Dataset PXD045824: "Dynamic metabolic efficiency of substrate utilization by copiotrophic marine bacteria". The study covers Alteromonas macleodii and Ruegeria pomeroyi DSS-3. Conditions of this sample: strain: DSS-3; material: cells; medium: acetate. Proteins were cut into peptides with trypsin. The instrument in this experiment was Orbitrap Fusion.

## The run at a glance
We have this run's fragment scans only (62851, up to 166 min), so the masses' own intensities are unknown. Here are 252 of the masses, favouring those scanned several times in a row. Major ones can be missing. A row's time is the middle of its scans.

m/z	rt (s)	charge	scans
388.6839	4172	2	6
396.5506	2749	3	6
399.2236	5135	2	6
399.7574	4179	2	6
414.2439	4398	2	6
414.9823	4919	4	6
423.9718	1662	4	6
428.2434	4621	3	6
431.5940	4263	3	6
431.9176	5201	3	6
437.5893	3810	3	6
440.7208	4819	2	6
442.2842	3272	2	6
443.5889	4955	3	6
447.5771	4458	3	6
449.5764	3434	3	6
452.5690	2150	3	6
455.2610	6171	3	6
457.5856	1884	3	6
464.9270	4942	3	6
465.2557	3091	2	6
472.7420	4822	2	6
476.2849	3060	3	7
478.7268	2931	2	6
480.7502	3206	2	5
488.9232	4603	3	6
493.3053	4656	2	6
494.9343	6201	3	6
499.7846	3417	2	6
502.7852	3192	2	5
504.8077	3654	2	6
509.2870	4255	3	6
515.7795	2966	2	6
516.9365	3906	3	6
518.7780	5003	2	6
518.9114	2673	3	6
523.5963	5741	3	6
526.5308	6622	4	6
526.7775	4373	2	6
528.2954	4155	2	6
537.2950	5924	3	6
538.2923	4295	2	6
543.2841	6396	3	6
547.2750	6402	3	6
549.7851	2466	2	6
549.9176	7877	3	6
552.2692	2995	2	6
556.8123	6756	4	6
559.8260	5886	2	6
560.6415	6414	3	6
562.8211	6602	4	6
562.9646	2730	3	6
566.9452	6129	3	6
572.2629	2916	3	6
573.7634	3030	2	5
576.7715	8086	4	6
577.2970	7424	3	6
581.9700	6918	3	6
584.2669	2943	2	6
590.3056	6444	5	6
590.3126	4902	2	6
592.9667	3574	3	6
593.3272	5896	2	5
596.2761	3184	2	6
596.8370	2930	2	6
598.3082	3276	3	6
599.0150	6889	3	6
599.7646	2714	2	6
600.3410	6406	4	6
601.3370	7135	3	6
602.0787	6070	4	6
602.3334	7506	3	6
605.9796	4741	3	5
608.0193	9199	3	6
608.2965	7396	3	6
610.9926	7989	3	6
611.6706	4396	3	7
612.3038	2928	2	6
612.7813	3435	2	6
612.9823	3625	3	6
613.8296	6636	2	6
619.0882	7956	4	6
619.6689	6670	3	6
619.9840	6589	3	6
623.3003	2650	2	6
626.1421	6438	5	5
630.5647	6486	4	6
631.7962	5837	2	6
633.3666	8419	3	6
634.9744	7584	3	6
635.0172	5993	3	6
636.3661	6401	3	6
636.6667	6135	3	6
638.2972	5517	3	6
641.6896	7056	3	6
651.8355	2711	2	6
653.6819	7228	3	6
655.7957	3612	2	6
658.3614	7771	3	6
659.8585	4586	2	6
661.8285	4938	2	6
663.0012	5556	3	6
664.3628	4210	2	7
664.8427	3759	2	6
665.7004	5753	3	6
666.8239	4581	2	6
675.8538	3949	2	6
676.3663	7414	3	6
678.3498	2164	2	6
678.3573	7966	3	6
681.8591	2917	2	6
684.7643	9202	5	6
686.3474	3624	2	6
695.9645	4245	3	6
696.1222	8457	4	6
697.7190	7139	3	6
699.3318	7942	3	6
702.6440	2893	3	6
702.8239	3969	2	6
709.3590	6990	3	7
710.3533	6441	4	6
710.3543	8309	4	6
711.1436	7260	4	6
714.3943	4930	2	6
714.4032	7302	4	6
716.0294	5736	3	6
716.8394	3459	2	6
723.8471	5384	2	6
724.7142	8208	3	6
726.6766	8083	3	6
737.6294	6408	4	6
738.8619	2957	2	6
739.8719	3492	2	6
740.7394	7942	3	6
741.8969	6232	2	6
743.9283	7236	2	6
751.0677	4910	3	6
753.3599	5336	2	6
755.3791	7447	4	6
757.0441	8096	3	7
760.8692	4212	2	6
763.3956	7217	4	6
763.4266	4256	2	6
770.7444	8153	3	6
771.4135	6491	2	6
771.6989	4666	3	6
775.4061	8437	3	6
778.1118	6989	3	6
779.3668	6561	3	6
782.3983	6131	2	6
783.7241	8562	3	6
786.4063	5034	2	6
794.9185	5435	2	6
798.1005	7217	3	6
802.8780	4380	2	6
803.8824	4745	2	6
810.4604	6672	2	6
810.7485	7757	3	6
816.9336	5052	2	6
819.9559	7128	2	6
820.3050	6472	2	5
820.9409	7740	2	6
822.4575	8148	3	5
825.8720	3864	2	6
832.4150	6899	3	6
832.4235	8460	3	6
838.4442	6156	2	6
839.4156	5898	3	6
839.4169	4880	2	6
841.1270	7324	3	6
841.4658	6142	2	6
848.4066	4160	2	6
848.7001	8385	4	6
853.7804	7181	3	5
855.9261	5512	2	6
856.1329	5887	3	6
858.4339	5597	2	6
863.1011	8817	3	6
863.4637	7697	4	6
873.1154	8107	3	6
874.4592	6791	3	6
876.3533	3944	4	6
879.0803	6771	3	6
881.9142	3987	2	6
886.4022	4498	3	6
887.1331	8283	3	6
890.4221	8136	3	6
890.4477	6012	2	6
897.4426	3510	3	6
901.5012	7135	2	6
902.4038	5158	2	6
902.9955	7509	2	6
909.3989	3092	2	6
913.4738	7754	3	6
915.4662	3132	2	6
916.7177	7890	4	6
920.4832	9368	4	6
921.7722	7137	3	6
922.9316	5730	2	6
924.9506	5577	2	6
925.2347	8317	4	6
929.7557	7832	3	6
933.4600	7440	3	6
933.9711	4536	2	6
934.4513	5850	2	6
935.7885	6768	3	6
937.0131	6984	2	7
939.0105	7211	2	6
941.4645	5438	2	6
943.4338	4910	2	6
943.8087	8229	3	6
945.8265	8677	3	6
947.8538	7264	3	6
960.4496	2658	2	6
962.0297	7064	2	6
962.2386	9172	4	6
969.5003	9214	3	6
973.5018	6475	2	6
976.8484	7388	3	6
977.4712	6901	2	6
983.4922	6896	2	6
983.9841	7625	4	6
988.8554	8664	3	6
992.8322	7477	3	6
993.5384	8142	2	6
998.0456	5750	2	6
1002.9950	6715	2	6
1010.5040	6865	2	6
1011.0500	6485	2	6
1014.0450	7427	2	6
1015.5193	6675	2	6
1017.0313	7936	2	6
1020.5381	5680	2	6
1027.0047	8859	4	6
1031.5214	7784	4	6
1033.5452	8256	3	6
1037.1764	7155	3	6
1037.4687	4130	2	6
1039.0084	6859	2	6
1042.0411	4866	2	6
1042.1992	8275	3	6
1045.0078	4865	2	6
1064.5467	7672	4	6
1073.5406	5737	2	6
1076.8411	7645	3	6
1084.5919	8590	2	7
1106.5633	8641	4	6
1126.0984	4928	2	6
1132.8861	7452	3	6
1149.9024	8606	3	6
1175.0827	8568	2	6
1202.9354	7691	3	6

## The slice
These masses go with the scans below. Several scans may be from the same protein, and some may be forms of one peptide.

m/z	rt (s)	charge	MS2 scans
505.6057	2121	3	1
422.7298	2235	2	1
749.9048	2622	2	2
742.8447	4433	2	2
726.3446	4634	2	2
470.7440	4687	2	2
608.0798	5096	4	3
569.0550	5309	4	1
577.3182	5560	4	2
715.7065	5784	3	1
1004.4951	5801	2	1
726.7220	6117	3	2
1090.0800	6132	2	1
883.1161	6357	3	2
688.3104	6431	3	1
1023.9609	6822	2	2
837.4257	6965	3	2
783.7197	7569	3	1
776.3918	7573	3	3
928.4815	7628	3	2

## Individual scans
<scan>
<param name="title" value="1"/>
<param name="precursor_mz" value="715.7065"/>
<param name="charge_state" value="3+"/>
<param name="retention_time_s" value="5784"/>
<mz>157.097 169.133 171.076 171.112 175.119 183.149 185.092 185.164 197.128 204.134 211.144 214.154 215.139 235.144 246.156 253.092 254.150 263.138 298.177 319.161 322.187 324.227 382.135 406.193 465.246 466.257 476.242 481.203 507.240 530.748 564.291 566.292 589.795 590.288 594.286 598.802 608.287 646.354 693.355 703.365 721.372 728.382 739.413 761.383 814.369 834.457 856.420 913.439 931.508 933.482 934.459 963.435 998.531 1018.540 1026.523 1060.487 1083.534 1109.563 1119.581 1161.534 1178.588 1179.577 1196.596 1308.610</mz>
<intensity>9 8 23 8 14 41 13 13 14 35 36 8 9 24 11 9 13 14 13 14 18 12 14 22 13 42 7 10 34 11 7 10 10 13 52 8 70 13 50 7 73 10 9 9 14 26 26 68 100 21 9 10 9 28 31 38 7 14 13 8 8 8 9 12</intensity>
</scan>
Proposed peptide: VIDHEVYGLTSPLLTTSDGK
ID confidence: very strong, 99%
Source protein: Tyrosine--tRNA ligase (tyrS, Q5LQK5)
Ions assigned: int. SP-CO at 157.097, int. GL at 171.112, int. PL-CO at 183.149, int. SP at 185.092, a2 at 185.164, int. LT-H2O at 197.128, y2 at 204.134, int. PL at 211.144, int. LT at 215.139, int. VY-CO at 235.144, int. DH at 253.092, int. VY at 263.138, int. SPL at 298.177, y3 at 319.161, int. PLL at 324.227, int. DHE at 382.135, y4 at 406.193, b4 at 465.246, y9^2 at 466.257, int. DHEV at 481.203, y5 at 507.240, b10^2 at 564.291, a5 at 566.292, b5 at 594.286, b11-H2O^2 at 598.802, y6 at 608.287, b6 at 693.355, y7-H2O at 703.365, y7 at 721.372, y8 at 834.457, b7 at 856.420, b8 at 913.439, y9 at 931.508, a9 at 998.531, y10 at 1018.540, b9 at 1026.523, b10-H2O at 1109.563, y11 at 1119.581, b11-H2O at 1196.596
Likely interfering peptide: QIALANQVFTPSDDAVTEAR (3+, m/z 716.03): y1 at 175.119, y2 at 246.156, y4 at 476.242, y6 at 646.354, b7 at 739.413, y7 at 761.383, y9 at 963.435, y10 at 1060.487, y11 at 1161.534, y12 at 1308.610

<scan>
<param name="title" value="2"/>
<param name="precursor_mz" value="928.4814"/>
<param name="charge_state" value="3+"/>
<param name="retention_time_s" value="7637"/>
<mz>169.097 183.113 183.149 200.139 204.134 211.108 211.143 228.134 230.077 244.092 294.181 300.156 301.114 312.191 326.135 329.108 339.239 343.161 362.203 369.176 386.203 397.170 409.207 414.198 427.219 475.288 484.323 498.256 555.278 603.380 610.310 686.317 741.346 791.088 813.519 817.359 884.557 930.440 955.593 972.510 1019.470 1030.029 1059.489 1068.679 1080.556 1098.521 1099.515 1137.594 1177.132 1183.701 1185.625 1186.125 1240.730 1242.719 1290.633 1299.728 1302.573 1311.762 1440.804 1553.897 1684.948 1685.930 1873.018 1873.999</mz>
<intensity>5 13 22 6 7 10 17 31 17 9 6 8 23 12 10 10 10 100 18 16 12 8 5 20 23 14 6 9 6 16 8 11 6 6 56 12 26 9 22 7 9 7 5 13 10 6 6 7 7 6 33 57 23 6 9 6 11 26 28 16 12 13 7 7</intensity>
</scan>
Proposed peptide: LNDAPLTDAGMMIEAGDLAAPIKLSAGK
ID confidence: very strong, 99%
Source protein: Tyrosine--tRNA ligase (tyrS, Q5LQK5)
Ions assigned: int. AP at 169.097, int. PL-CO at 183.149, a2 at 200.139, y2 at 204.134, b2-NH3 at 211.108, int. PL at 211.143, b2 at 228.134, int. ND at 230.077, int. DAG at 244.092, int. PLT-H2O at 294.181, int. DLA at 300.156, int. NDA at 301.114, int. PLT at 312.191, b3-NH3 at 326.135, int. PIK at 339.239, b3 at 343.161, y4 at 362.203, a4 at 386.203, b4-NH3 at 397.170, b4 at 414.198, int. PLTD at 427.219, y5 at 475.288, int. PLTDA at 498.256, int. PLTDAG at 555.278, y6 at 603.380, y8 at 813.519, y9 at 884.557, y10 at 955.593, y20^2 at 972.510, y21^2 at 1030.029, y11 at 1068.679, y22^2 at 1080.556, b11 at 1099.515, y12 at 1183.701, y24^2 at 1185.625, y24^2 M+1 at 1186.125, y13 at 1240.730, y14 at 1311.762, y15 at 1440.804, y16 at 1553.897

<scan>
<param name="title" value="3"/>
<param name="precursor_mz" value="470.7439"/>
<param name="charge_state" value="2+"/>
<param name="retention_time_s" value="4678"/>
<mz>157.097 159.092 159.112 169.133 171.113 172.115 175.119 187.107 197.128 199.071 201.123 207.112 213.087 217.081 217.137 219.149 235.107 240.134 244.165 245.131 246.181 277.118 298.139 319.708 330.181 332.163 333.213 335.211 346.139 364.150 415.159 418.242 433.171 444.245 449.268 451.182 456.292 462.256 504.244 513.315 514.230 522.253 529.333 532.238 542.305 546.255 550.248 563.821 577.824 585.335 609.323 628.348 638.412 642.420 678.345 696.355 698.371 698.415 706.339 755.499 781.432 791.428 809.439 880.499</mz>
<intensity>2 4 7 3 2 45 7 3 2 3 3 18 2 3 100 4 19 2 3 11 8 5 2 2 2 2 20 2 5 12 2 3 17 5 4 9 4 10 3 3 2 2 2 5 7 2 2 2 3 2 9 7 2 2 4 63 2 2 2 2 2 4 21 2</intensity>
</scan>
Proposed peptide: MLSFESVK
ID confidence: very strong, 99%
Source protein: Tyrosine--tRNA ligase (tyrS, Q5LQK5)
Ions assigned: int. SV-CO at 159.112, int. SV at 187.107, int. ES-H2O at 199.071, int. LS at 201.123, int. SF-CO at 207.112, int. ES at 217.081, a2 at 217.137, int. SF at 235.107, b2 at 245.131, y2 at 246.181, int. FE at 277.118, b3 at 332.163, y3 at 333.213, int. SFE-H2O at 346.139, int. SFE at 364.150, y4-H2O at 444.245, int. SFES at 451.182, y4 at 462.256, y5 at 609.323, y6-H2O at 678.345, y6 at 696.355, y7-H2O at 791.428, y7 at 809.439

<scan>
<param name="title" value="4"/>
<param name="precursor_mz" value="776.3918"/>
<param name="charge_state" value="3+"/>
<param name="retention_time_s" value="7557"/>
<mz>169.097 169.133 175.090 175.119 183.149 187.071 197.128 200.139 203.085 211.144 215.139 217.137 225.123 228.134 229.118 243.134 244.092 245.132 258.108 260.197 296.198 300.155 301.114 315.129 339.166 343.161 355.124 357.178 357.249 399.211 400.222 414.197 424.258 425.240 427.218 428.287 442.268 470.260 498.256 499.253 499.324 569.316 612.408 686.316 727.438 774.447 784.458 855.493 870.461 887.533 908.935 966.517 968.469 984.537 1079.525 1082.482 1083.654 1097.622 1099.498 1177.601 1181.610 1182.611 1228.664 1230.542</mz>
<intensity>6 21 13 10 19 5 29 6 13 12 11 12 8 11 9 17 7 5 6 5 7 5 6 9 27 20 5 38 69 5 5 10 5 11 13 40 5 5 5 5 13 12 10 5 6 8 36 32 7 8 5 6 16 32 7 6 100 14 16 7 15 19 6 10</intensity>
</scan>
Relative to scan 2, the neutral mass is about 456.27 Da lighter. The peaks in common include that scan's b2, b3 and b4. Shifted by that mass: that scan's y8 to 357.249 (y3 here), y9 to 428.287 (y4 here), y10 to 499.324 (y5 here), y11 to 612.408 (y6 here), y12 to 727.438 (y7 here).
Proposed peptide: LNDAPLTDAGMMIEAGDLAAPIK
ID confidence: very strong, 99%
Source protein: Tyrosine--tRNA ligase (tyrS, Q5LQK5)
Ions assigned: a2 at 200.139, b2 at 228.134, int. DAG at 244.092, int. EAG at 258.108, y2 at 260.197, int. DLA at 300.155, int. NDA at 301.114, b3 at 343.161, y3 at 357.249, b4 at 414.197, int. PLTD at 427.218, y4 at 428.287, int. PLTDA at 498.256, y5 at 499.324, y6 at 612.408, y7 at 727.438, y8 at 784.458, y9 at 855.493, y10-H2O at 966.517, b10 at 968.469, y10 at 984.537, b11-NH3 at 1082.482, y11 at 1097.622, y12 at 1228.664, b12 at 1230.542
Likely interfering peptide: ELNIPVIALSQLSR (2+, m/z 776.96): y1 at 175.119, b2 at 243.134, b3 at 357.178, b4 at 470.260, y7 at 774.447, y8 at 887.533, y10 at 1083.654

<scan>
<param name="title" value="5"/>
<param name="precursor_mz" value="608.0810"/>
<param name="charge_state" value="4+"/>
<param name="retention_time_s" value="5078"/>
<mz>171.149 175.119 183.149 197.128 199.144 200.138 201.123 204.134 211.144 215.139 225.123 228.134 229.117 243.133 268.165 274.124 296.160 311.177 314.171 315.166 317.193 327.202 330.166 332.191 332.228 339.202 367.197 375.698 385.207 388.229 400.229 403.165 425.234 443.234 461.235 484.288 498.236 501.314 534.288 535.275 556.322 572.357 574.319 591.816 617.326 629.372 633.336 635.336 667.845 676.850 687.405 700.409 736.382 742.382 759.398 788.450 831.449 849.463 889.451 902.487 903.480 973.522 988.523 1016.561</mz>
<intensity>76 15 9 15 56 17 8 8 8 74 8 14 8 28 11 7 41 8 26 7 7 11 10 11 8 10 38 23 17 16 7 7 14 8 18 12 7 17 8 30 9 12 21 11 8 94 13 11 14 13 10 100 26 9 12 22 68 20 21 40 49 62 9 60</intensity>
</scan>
Proposed peptide: RVIDHEVYGLTSPLLTTSDGKK
ID confidence: strong, 90%
Source protein: Tyrosine--tRNA ligase (tyrS, Q5LQK5)
Ions assigned: b5^2 at 311.177, y3 at 332.228, b6^2 at 375.698, b7^2 at 425.234, b4 at 484.288, y5 at 534.288, b9^2 at 535.275, b10^2 at 591.816, y6-H2O at 617.326, b11-H2O^2 at 633.336, y6 at 635.336, b12-H2O^2 at 676.850, y7 at 736.382, b7-H2O at 831.449, b7 at 849.463, y18^2 at 973.522

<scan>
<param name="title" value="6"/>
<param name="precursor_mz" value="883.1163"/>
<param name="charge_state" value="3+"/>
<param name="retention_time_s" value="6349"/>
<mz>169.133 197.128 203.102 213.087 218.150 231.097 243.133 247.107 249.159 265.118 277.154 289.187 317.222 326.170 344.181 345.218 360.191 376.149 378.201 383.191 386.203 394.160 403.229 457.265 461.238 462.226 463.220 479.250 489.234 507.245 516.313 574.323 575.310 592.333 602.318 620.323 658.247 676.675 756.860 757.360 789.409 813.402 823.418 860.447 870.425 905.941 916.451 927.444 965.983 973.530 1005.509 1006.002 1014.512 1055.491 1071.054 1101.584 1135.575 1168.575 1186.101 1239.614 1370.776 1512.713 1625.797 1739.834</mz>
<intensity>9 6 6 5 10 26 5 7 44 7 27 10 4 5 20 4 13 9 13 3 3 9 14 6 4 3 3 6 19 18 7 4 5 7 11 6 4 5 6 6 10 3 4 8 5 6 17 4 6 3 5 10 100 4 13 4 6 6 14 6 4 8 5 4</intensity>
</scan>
Proposed peptide: LYTELPVGEC(cam)DRLGALAGSEINAAK
ID confidence: very strong, 99%
Source protein: Tyrosine--tRNA ligase (tyrS, Q5LQK5)
Ions assigned: int. PV-CO at 169.133, int. PV at 197.128, int. TE-CO at 203.102, int. TE-H2O at 213.087, y2 at 218.150, int. TE at 231.097, int. EL at 243.133, int. YT-H2O at 247.107, a2 at 249.159, int. YT at 265.118, b2 at 277.154, y3 at 289.187, int. TEL-H2O at 326.170, int. TEL at 344.181, b3-H2O at 360.191, int. YTE-H2O at 376.149, b3 at 378.201, int. PVGE at 383.191, y4-NH3 at 386.203, int. YTE at 394.160, y4 at 403.229, a4 at 479.250, b4-H2O at 489.234, b4 at 507.245, y5 at 516.313, a5 at 592.333, b5-H2O at 602.318, b5 at 620.323, int. PVGEC(cam)D at 658.247, y8 at 789.409, y16^2 at 823.418, y9 at 860.447, y18^2 at 916.451, y19^2 at 965.983, y10 at 973.530, y20-H2O^2 at 1005.509, y20-NH3^2 at 1006.002, y20^2 at 1014.512, y21^2 at 1071.054, y12 at 1101.584, y22^2 at 1135.575, y23^2 at 1186.101, y14 at 1370.776

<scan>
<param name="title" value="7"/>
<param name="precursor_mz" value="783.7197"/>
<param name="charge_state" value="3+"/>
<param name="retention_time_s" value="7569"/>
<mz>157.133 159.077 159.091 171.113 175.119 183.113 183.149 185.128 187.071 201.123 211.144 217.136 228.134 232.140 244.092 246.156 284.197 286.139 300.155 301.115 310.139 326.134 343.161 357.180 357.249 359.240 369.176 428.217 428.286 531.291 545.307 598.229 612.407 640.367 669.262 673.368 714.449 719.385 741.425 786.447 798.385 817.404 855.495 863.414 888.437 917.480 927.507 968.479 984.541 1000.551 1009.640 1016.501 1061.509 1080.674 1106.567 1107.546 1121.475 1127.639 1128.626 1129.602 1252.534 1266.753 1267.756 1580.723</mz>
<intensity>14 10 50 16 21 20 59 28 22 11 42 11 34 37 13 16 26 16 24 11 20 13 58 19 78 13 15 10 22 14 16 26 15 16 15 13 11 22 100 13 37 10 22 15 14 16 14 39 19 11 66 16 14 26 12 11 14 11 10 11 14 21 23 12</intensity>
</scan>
Relative to scan 4, this peptide measures about 21.98 Da heavier. Shared peaks include that scan's b2, b3, y3, y4, y6, y9 and y10. Shifted by that mass: that scan's b12 to 1252.534.
Proposed peptide: LNDAPLTDAGMMIEAGDLAAPIK plus a sodium ion in place of a proton (+21.982 Da), site not determined
ID confidence: strong, 90%
Source protein: Tyrosine--tRNA ligase (tyrS, Q5LQK5)
Ions assigned: b2 at 228.134, int. AGD at 244.092, int. GDL at 286.139, int. DLA at 300.155, int. NDA at 301.115, b3-NH3 at 326.134, b3 at 343.161, y3 at 357.249, y4 at 428.286, y6 at 612.407, y9 at 855.495, y17^2 at 863.414, y19^2 at 968.479, y10 at 984.541, y21^2 at 1061.509, b12 at 1252.534

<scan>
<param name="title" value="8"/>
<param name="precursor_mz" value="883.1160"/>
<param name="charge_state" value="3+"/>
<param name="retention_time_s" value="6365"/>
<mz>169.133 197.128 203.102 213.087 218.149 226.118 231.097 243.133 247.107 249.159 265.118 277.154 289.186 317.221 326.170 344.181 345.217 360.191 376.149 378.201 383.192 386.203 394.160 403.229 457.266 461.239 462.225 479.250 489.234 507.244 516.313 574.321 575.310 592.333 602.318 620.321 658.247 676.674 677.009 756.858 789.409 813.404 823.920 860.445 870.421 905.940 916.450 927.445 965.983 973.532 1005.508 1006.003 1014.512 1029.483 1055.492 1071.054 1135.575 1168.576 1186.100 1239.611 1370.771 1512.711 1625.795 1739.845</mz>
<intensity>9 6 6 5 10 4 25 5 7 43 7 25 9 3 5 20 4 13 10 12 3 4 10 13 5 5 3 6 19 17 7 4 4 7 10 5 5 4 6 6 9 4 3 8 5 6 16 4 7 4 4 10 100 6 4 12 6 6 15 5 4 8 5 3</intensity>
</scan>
The same precursor as scan 6 and at about the same time. Shared peaks include scan 6's y10, y14, y18^2, y19^2, y20^2, y21^2, y22^2 and y23^2.
Proposed peptide: LYTELPVGEC(cam)DRLGALAGSEINAAK
ID confidence: very strong, 99%
Source protein: Tyrosine--tRNA ligase (tyrS, Q5LQK5)
Ions assigned: int. PV-CO at 169.133, int. PV at 197.128, int. TE-CO at 203.102, int. TE-H2O at 213.087, y2 at 218.149, int. TE at 231.097, int. EL at 243.133, int. YT-H2O at 247.107, a2 at 249.159, int. YT at 265.118, b2 at 277.154, y3 at 289.186, int. TEL-H2O at 326.170, int. TEL at 344.181, b3-H2O at 360.191, int. YTE-H2O at 376.149, b3 at 378.201, int. PVGE at 383.192, y4-NH3 at 386.203, int. YTE at 394.160, y4 at 403.229, a4 at 479.250, b4-H2O at 489.234, b4 at 507.244, y5 at 516.313, b5-H2O at 602.318, int. PVGEC(cam)D at 658.247, y8 at 789.409, y9 at 860.445, y18^2 at 916.450, y19^2 at 965.983, y10 at 973.532, y20-H2O^2 at 1005.508, y20-NH3^2 at 1006.003, y20^2 at 1014.512, y21^2 at 1071.054, y22^2 at 1135.575, y23^2 at 1186.100, y14 at 1370.771

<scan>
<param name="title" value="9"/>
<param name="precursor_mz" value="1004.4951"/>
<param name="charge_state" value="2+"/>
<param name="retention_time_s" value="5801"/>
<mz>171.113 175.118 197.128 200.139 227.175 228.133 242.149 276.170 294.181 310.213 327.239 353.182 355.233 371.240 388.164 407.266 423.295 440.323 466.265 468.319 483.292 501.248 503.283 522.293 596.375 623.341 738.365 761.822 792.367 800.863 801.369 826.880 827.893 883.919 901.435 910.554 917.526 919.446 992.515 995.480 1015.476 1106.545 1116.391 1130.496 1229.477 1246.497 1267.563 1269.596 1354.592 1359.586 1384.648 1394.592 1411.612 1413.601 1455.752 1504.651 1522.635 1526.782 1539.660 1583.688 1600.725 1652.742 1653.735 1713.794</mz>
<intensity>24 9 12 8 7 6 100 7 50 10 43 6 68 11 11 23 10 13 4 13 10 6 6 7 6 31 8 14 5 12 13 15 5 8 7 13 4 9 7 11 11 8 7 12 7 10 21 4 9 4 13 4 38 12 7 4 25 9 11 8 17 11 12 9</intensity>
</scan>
Proposed peptide: no confident match
Part of the spectrum fits: IGALLQGSHDNYDTDLFK (2+, m/z 1003.99): b2 at 171.113, b3 at 242.149, y2 at 294.181, b4 at 355.233, y3 at 407.266, b5 at 468.319, y4 at 522.293, b6 at 596.375, y5 at 623.341, y6 at 738.365, y7 at 901.435, b10 at 992.515, y8 at 1015.476, y9 at 1130.496, y10 at 1267.563, y11 at 1354.592, b13 at 1384.648, y12 at 1411.612, b15 at 1600.725

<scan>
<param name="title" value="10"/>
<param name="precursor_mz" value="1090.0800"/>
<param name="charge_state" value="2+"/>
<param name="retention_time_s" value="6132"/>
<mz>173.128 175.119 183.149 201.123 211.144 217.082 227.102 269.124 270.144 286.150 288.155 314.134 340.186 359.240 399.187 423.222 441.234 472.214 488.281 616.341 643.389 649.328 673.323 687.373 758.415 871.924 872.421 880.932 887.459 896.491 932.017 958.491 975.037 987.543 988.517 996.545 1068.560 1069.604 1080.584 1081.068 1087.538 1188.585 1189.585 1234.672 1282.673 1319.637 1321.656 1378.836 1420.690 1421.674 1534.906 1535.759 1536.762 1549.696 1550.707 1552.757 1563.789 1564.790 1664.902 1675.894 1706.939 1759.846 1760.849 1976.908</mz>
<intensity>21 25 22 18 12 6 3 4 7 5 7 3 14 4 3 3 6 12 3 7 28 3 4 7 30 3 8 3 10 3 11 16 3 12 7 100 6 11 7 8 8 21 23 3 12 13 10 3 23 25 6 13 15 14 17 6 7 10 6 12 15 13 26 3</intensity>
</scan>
Proposed peptide: ADERPLLTPAQIDDNIAGIR selected as M+1
ID confidence: strong, 90%
Source protein: Tyrosine--tRNA ligase (tyrS, Q5LQK5)
Ions assigned: y1 at 175.119, int. TPA at 270.144, b4 at 472.214, y6 at 643.389, y7 at 758.415, y17^2 at 932.017, y18-H2O^2 at 987.543, y18^2 at 996.545, precursor-NH3^2 at 1081.068, y12 at 1282.673, b14 at 1535.759, b14 M+1 at 1536.762, y16 at 1706.939

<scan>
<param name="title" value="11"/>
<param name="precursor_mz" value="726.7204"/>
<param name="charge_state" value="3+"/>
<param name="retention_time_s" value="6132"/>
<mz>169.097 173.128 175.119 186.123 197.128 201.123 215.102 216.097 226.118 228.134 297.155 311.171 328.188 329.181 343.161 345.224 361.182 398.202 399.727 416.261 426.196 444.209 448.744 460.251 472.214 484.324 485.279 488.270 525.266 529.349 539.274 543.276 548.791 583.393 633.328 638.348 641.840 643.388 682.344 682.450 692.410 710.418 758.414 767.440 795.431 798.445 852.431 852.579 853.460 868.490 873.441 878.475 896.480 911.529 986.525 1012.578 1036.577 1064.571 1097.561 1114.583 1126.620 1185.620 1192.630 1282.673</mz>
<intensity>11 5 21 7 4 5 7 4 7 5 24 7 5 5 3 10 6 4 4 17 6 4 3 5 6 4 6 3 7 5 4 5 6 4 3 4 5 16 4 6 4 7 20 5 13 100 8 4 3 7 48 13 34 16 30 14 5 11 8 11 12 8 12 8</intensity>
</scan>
Proposed peptide: ADERPLLTPAQIDDNIAGIR
ID confidence: very strong, 99%
Source protein: Tyrosine--tRNA ligase (tyrS, Q5LQK5)
Ions assigned: int. PA at 169.097, y1 at 175.119, int. NI at 228.134, int. PAQ at 297.155, int. DNI at 343.161, y3 at 345.224, int. TPAQ at 398.202, y4 at 416.261, b8^2 at 448.744, b4 at 472.214, b9-H2O^2 at 488.270, int. PAQID at 525.266, y5 at 529.349, y10-H2O^2 at 548.791, y12-NH3^2 at 633.328, y12^2 at 641.840, y6 at 643.388, b6 at 682.344, y7 at 758.414, a7 at 767.440, b7 at 795.431, a8 at 868.490, y8 at 873.441, b8-H2O at 878.475, b8 at 896.480, y9 at 986.525, a10 at 1036.577, b10 at 1064.571, y10-NH3 at 1097.561, y10 at 1114.583, y11 at 1185.620, b11 at 1192.630, y12 at 1282.673

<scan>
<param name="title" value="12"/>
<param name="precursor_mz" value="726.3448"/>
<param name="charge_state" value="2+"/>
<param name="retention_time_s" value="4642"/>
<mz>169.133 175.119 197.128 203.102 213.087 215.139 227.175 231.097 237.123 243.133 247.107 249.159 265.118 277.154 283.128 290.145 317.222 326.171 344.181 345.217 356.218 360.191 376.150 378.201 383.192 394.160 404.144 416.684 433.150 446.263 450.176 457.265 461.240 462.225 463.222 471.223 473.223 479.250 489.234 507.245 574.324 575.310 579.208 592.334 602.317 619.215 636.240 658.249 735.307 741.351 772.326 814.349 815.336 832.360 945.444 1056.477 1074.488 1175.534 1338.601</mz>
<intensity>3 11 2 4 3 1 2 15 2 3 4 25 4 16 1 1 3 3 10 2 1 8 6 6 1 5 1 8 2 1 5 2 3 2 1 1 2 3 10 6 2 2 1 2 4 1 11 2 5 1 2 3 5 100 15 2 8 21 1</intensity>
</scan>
Against scan 8, this peptide measures about 1195.65 Da lighter. Shared peaks include scan 8's b2, b3 and b4. Shifted by that mass, divided by the ion's charge: scan 8's y14 to 175.119 (y1 here), y20^2 to 416.684 (y7^2 here), y21^2 to 473.223 (y8^2 here).
Proposed peptide: LYTELPVGEC(cam)DR
ID confidence: very strong, 99%
Source protein: Tyrosine--tRNA ligase (tyrS, Q5LQK5)
Ions assigned: int. PV-CO at 169.133, y1 at 175.119, int. PV at 197.128, int. TE-CO at 203.102, int. TE-H2O at 213.087, int. EL-CO at 215.139, int. TE at 231.097, int. YT-CO at 237.123, int. EL at 243.133, int. YT-H2O at 247.107, a2 at 249.159, int. YT at 265.118, b2 at 277.154, y2 at 290.145, int. TEL-H2O at 326.171, int. TEL at 344.181, b3-H2O at 360.191, int. YTE-H2O at 376.150, b3 at 378.201, int. PVGE at 383.192, int. YTE at 394.160, y7^2 at 416.684, y3-NH3 at 433.150, y3 at 450.176, y8^2 at 473.223, a4 at 479.250, b4-H2O at 489.234, b4 at 507.245, b5-H2O at 602.317, y5-NH3 at 619.215, y5 at 636.240, int. PVGEC(cam)D at 658.249, y6 at 735.307, y7-H2O at 814.349, y7-NH3 at 815.336, y7 at 832.360, y8 at 945.444, y9-H2O at 1056.477, y9 at 1074.488, y10 at 1175.534, y11 at 1338.601

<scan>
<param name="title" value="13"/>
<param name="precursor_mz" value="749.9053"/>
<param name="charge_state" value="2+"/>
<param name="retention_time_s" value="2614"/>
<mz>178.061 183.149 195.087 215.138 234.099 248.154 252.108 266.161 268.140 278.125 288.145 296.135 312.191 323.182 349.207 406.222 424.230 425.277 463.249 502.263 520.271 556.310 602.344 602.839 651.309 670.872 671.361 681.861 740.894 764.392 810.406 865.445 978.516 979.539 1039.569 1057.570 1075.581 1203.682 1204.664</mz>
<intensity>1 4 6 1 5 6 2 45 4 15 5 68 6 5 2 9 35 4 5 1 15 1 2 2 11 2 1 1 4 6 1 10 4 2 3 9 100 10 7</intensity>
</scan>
Proposed peptide: TGHKPITLMGGGTTK
ID confidence: very strong, 99%
Source protein: Tyrosine--tRNA ligase (tyrS, Q5LQK5)
Ions assigned: int. GH at 195.087, int. IT at 215.138, int. HK at 266.161, a3 at 268.140, b3-H2O at 278.125, b3 at 296.135, int. PIT at 312.191, int. GHK at 323.182, y3 at 349.207, y4 at 406.222, b4 at 424.230, int. PITL at 425.277, y5 at 463.249, y6-H2O at 502.263, y6 at 520.271, y12^2 at 602.344, y7 at 651.309, y13^2 at 670.872, precursor-H2O^2 at 740.894, y8 at 764.392, y9 at 865.445, y10 at 978.516, b9 at 979.539, y11-H2O at 1057.570, y11 at 1075.581, y12 at 1203.682

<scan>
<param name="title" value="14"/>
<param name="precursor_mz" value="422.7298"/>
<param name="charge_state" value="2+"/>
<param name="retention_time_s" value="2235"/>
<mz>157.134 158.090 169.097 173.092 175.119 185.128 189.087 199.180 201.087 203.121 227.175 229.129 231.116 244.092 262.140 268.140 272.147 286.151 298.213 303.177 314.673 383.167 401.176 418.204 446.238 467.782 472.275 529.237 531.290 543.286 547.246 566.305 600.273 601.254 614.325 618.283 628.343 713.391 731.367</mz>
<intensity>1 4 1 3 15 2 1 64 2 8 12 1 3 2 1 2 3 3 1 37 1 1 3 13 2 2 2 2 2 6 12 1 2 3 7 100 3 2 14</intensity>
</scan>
Proposed peptide: LIAEDGAR
ID confidence: very strong, 99%
Source protein: Tyrosine--tRNA ligase (tyrS, Q5LQK5)
Ions assigned: int. IA-CO at 157.134, y1-NH3 at 158.090, int. AE-CO at 173.092, y1 at 175.119, int. IA at 185.128, a2 at 199.180, int. AE at 201.087, b2 at 227.175, y2-NH3 at 229.129, int. DGA at 244.092, y3-NH3 at 286.151, b3 at 298.213, y3 at 303.177, y4-NH3 at 401.176, y4 at 418.204, y5-H2O at 529.237, y5 at 547.246, y6-H2O at 600.273, y6-NH3 at 601.254, y6 at 618.283, y7 at 731.367
Likely interfering peptide: MVAPAAER (2+, m/z 422.72): b2 at 231.116, y4 at 446.238, y5 at 543.286, y6 at 614.325, y7 at 713.391

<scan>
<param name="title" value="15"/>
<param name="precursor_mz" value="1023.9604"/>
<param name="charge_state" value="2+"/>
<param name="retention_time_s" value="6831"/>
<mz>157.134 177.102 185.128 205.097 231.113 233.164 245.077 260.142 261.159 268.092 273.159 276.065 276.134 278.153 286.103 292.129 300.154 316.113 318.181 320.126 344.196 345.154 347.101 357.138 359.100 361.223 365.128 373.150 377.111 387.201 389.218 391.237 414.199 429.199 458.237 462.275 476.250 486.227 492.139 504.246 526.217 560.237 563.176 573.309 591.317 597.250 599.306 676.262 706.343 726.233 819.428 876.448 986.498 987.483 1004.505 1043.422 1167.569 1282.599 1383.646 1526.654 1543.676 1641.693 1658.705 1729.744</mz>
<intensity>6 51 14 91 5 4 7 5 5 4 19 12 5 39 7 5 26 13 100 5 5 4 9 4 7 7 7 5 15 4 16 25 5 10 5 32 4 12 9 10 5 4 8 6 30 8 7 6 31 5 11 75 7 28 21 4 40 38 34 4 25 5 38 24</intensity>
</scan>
Proposed peptide: GFLADC(cam)TDYQGLDEALMK
ID confidence: very strong, 99%
Source protein: Tyrosine--tRNA ligase (tyrS, Q5LQK5)
Ions assigned: int. LA-CO at 157.134, a2 at 177.102, int. LA at 185.128, b2 at 205.097, int. FL-CO at 233.164, int. DE at 245.077, y2-H2O at 260.142, int. FL at 261.159, int. DC(cam) at 276.065, y2 at 278.153, int. YQ at 292.129, int. LAD at 300.154, int. DEA at 316.113, b3 at 318.181, int. ADC(cam) at 347.101, int. DC(cam)T-H2O at 359.100, a4 at 361.223, int. DC(cam)T at 377.111, b4 at 389.218, y3 at 391.237, int. QGLD at 414.199, int. LDEA at 429.199, y4 at 462.275, a5 at 476.250, int. DC(cam)TD at 492.139, b5 at 504.246, y5-H2O at 573.309, y5 at 591.317, y6 at 706.343, y7 at 819.428, y8 at 876.448, y9-H2O at 986.498, y9-NH3 at 987.483, y9 at 1004.505, b9 at 1043.422, y10 at 1167.569, y11 at 1282.599, y12 at 1383.646, y13-NH3 at 1526.654, y13 at 1543.676, y14 at 1658.705, y15 at 1729.744

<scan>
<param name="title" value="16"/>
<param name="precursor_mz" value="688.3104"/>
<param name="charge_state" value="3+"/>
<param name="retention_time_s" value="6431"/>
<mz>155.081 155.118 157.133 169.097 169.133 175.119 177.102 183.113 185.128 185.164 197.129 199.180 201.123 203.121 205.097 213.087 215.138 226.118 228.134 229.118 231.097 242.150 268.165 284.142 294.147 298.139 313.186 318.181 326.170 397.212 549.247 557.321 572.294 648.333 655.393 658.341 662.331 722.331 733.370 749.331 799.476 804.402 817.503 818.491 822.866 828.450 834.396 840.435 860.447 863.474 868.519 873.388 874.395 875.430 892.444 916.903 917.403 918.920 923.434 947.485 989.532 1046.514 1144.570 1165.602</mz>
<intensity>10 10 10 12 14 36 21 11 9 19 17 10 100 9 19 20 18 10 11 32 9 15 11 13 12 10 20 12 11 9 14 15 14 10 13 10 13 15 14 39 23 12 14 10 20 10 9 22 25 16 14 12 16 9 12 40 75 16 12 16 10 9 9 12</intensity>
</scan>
Against scan 15, the neutral mass is about 16.00 Da heavier. Recurring here: that scan's b2 and b3. Moved by the same mass: that scan's y6 to 722.331, y8 to 892.444.
Proposed peptide: GFLADC(cam)TDYQGLDEALM(ox)K
ID confidence: strong, 90%
Source protein: Tyrosine--tRNA ligase (tyrS, Q5LQK5)
Ions assigned: a2 at 177.102, b2 at 205.097, y2 at 294.147, b3 at 318.181, y6-CH4SO at 658.341, y6 at 722.331, y8-CH4SO at 828.450, y8 at 892.444

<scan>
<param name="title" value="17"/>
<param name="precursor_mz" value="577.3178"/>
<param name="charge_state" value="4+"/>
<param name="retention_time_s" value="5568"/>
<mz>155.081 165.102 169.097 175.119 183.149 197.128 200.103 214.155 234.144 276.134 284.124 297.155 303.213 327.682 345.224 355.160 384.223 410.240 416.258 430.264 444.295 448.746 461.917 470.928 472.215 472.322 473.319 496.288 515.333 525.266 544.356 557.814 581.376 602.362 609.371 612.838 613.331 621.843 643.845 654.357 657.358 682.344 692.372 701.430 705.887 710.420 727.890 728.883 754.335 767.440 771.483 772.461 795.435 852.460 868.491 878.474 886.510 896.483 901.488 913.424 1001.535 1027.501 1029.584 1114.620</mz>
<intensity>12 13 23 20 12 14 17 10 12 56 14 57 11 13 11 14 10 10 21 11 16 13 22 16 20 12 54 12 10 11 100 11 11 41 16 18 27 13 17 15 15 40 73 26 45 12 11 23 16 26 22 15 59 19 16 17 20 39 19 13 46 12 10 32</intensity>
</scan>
Relative to scan 11, the neutral mass is about 128.10 Da heavier. Recurring here: scan 11's b4, b7, b8 and b8^2. Moved by the same mass: that scan's y1 to 303.213 (y2 here), y3 to 473.319 (y4 here), y4 to 544.356 (y5 here), y6 to 771.483 (y7 here), y7 to 886.510 (y8 here).
Proposed peptide: ADERPLLTPAQIDDNIAGIRK
ID confidence: very strong, 99%
Source protein: Tyrosine--tRNA ligase (tyrS, Q5LQK5)
Ions assigned: int. PA at 169.097, int. AQ at 200.103, b5-H2O^2 at 276.134, int. PAQ at 297.155, y2 at 303.213, int. PAQI at 410.240, b8^2 at 448.746, y13^3 at 470.928, b4 at 472.215, y4 at 473.319, int. ERPL at 496.288, int. PAQID at 525.266, y5 at 544.356, y10^2 at 557.814, y11-H2O^2 at 612.838, y11-NH3^2 at 613.331, y11^2 at 621.843, y12^2 at 657.358, y13^2 at 705.887, a7 at 767.440, y7 at 771.483, b7 at 795.435, y8-H2O at 868.491, b8-H2O at 878.474, y8 at 886.510, b8 at 896.483, y9 at 1001.535, y10 at 1114.620

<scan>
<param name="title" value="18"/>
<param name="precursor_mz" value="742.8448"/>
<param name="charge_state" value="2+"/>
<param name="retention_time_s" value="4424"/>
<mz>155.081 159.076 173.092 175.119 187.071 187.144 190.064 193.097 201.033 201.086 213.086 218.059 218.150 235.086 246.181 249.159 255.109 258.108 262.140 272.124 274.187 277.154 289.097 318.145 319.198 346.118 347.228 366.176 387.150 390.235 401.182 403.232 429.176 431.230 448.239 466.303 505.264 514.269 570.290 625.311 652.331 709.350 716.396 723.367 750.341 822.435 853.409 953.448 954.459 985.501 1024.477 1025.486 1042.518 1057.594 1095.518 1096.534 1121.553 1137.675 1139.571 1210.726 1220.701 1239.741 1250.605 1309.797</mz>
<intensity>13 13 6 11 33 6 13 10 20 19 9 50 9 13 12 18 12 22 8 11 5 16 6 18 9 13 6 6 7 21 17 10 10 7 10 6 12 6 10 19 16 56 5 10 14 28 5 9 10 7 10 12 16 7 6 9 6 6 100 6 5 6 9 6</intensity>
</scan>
Proposed peptide: GC(cam)QPGYIGFDATAK
ID confidence: very strong, 99%
Source protein: Tyrosine--tRNA ligase (tyrS, Q5LQK5)
Ions assigned: int. PG at 155.081, int. AT at 173.092, a2 at 190.064, b2 at 218.059, y2 at 218.150, int. YI-CO at 249.159, int. YI at 277.154, int. C(cam)Q at 289.097, int. PGY at 318.145, y3 at 319.198, b3 at 346.118, y4 at 390.235, int. PGYI at 431.230, y5 at 505.264, y11^2 at 570.290, y12-H2O^2 at 625.311, y6 at 652.331, y7 at 709.350, y8 at 822.435, y9 at 985.501, y10-NH3 at 1025.486, y10 at 1042.518, y11-H2O at 1121.553, y11 at 1139.571, y12-NH3 at 1250.605
Likely interfering peptide: DAAEAATEAGFSVDK (2+, m/z 741.34): b2 at 187.071, b3 at 258.108, y2 at 262.140, b4 at 387.150, y4 at 448.239, y7 at 723.367

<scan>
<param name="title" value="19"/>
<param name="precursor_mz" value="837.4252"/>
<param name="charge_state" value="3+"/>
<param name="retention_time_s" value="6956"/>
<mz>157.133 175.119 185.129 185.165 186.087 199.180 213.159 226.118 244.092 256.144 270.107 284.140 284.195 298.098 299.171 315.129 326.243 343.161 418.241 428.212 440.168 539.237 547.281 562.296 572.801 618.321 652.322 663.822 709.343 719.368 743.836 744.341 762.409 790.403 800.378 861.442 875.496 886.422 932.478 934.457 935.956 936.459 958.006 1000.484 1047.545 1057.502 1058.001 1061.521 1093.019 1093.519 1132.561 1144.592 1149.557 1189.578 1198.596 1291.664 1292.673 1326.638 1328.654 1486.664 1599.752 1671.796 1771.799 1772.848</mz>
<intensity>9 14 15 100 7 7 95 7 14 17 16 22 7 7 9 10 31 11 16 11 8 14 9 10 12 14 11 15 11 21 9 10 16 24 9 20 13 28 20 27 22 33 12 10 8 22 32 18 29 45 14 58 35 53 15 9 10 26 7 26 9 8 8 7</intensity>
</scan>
Proposed peptide: VILANEVTALC(cam)HGAEAAATAEATAR
ID confidence: very strong, 99%
Source protein: Tyrosine--tRNA ligase (tyrS, Q5LQK5)
Ions assigned: int. LA-CO at 157.133, y1 at 175.119, int. LA at 185.129, a2 at 185.165, int. AN at 186.087, b2 at 213.159, int. NE at 244.092, int. C(cam)H at 298.098, int. LAN at 299.171, int. ANE at 315.129, b3 at 326.243, int. NEV at 343.161, y4 at 418.241, int. LANE at 428.212, y5 at 547.281, y6 at 618.321, y14^2 at 663.822, y7 at 719.368, y15^2 at 743.836, y15^2 M+1 at 744.341, y8 at 790.403, y16^2 at 800.378, y9 at 861.442, y18^2 at 886.422, y10 at 932.478, y19^2 at 935.956, y19^2 M+1 at 936.459, y20^2 at 1000.484, y21^2 at 1057.502, y21^2 M+1 at 1058.001, y11 at 1061.521, y22^2 at 1093.019, y22^2 M+1 at 1093.519, y12 at 1132.561, y23^2 at 1149.557, y13 at 1189.578, y14 at 1326.638, y15 at 1486.664, y16 at 1599.752
Likely interfering peptide: NGMHVLGPQPWFPGDISLSAQTR (3+, m/z 836.75): b4 at 440.168, b5 at 539.237, y5 at 562.296, b6 at 652.322, b7 at 709.343, y7 at 762.409, y8 at 875.496, b9 at 934.457, y10 at 1047.545, y11 at 1144.592, y12 at 1291.664

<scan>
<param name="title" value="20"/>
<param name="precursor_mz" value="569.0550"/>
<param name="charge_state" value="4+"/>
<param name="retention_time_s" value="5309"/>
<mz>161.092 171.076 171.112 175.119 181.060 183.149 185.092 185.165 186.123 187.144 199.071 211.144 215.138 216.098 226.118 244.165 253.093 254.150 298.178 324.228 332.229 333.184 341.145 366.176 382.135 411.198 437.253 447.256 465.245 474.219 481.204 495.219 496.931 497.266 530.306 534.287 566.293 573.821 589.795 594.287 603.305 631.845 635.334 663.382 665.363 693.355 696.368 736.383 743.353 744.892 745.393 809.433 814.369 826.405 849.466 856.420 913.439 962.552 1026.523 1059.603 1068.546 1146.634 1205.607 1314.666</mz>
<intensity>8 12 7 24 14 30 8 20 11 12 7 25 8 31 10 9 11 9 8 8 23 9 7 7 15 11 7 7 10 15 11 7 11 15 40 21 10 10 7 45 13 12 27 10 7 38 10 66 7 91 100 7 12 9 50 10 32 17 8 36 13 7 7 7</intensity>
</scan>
Relative to scan 1, the neutral mass is about 128.09 Da heavier. Shared peaks include scan 1's b4, b5, b6, b7, b8 and b9. Shifted by that mass: scan 1's y2 to 332.229 (y3 here), y3 to 447.256 (y4 here), y4 to 534.287 (y5 here), y5 to 635.334 (y6 here), y6 to 736.383 (y7 here).
Proposed peptide: VIDHEVYGLTSPLLTTSDGKK
ID confidence: very strong, 99%
Source protein: Tyrosine--tRNA ligase (tyrS, Q5LQK5)
Ions assigned: int. GL at 171.112, int. PL-CO at 183.149, int. SP at 185.092, a2 at 185.165, int. GK at 186.123, int. LT-CO at 187.144, int. PL at 211.144, int. LT at 215.138, int. DH at 253.093, int. SPL at 298.178, int. PLL at 324.228, y3 at 332.229, int. IDH at 366.176, int. DHE at 382.135, a4 at 437.253, y4 at 447.256, b4 at 465.245, int. DHEV at 481.204, int. IDHE at 495.219, y10^2 at 530.306, y5 at 534.287, a5 at 566.293, y11^2 at 573.821, b5 at 594.287, y6 at 635.334, a6 at 665.363, b6 at 693.355, y7 at 736.383, y8 at 849.466, b7 at 856.420, b8 at 913.439, y9 at 962.552, b9 at 1026.523, y10 at 1059.603, y11 at 1146.634

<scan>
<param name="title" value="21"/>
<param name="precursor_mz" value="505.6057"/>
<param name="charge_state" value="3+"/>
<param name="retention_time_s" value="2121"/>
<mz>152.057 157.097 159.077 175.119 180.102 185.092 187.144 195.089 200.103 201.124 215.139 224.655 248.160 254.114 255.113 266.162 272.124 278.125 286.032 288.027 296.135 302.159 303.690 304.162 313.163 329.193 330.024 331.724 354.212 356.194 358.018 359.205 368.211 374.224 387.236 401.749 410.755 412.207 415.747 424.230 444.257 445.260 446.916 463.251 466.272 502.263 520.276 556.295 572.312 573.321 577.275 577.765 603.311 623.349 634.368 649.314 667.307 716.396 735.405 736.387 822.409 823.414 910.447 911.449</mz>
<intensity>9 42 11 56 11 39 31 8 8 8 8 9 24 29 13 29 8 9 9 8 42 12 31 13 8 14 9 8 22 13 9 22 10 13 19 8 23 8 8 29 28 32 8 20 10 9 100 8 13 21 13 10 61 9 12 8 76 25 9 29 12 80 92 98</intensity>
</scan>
Compared with scan 13, this peptide measures about 16.00 Da heavier. Shared peaks include scan 13's b3, b4, y5 and y6. Moved by the same mass: that scan's y7 to 667.307.
Proposed peptide: TGHKPITLM(ox)GGGTTK
ID confidence: very strong, 99%
Source protein: Tyrosine--tRNA ligase (tyrS, Q5LQK5)
Ions assigned: b2 at 159.077, y2 at 248.160, b3-H2O at 278.125, b3 at 296.135, b7-H2O^2 at 359.205, b7^2 at 368.211, b8-H2O^2 at 415.747, b4 at 424.230, y5 at 463.251, y6-H2O at 502.263, y6 at 520.276, int. PITLM(ox) at 572.312, y7-CH4SO at 603.311, b6 at 634.368, y7 at 667.307, y8-CH4SO at 716.396

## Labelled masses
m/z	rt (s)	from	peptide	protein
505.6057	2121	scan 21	TGHKPITLM(ox)GGGTTK	tyrS
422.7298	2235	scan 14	LIAEDGAR	tyrS
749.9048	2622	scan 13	TGHKPITLMGGGTTK	tyrS
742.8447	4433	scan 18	GC(cam)QPGYIGFDATAK	tyrS
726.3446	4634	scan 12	LYTELPVGEC(cam)DR	tyrS
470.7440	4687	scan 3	MLSFESVK	tyrS
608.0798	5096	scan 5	RVIDHEVYGLTSPLLTTSDGKK	tyrS
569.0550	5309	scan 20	VIDHEVYGLTSPLLTTSDGKK	tyrS
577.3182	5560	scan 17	ADERPLLTPAQIDDNIAGIRK	tyrS
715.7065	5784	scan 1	VIDHEVYGLTSPLLTTSDGK	tyrS
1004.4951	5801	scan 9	unassigned	-
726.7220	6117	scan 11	ADERPLLTPAQIDDNIAGIR	tyrS
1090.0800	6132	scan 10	ADERPLLTPAQIDDNIAGIR selected as M+1	tyrS
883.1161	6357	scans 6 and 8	LYTELPVGEC(cam)DRLGALAGSEINAAK	tyrS
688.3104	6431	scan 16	GFLADC(cam)TDYQGLDEALM(ox)K	tyrS
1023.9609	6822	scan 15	GFLADC(cam)TDYQGLDEALMK	tyrS
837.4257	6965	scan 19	VILANEVTALC(cam)HGAEAAATAEATAR	tyrS
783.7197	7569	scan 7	LNDAPLTDAGMMIEAGDLAAPIK with a sodium ion in place of a proton (+21.982 Da); the site is not settled	tyrS
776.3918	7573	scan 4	LNDAPLTDAGMMIEAGDLAAPIK	tyrS
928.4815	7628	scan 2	LNDAPLTDAGMMIEAGDLAAPIKLSAGK	tyrS

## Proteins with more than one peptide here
- Scans 1, 2, 3, 4, 5, 6, 7, 8, 10, 11, 12, 13, 14, 15, 16, 17, 18, 19, 20 and 21: 15 peptides of Tyrosine--tRNA ligase (tyrS, Q5LQK5). These scans cover residues 17-48, 67-81, 89-109, 155-162, 217-238, 277-326 and 371-406 of its 415 residues.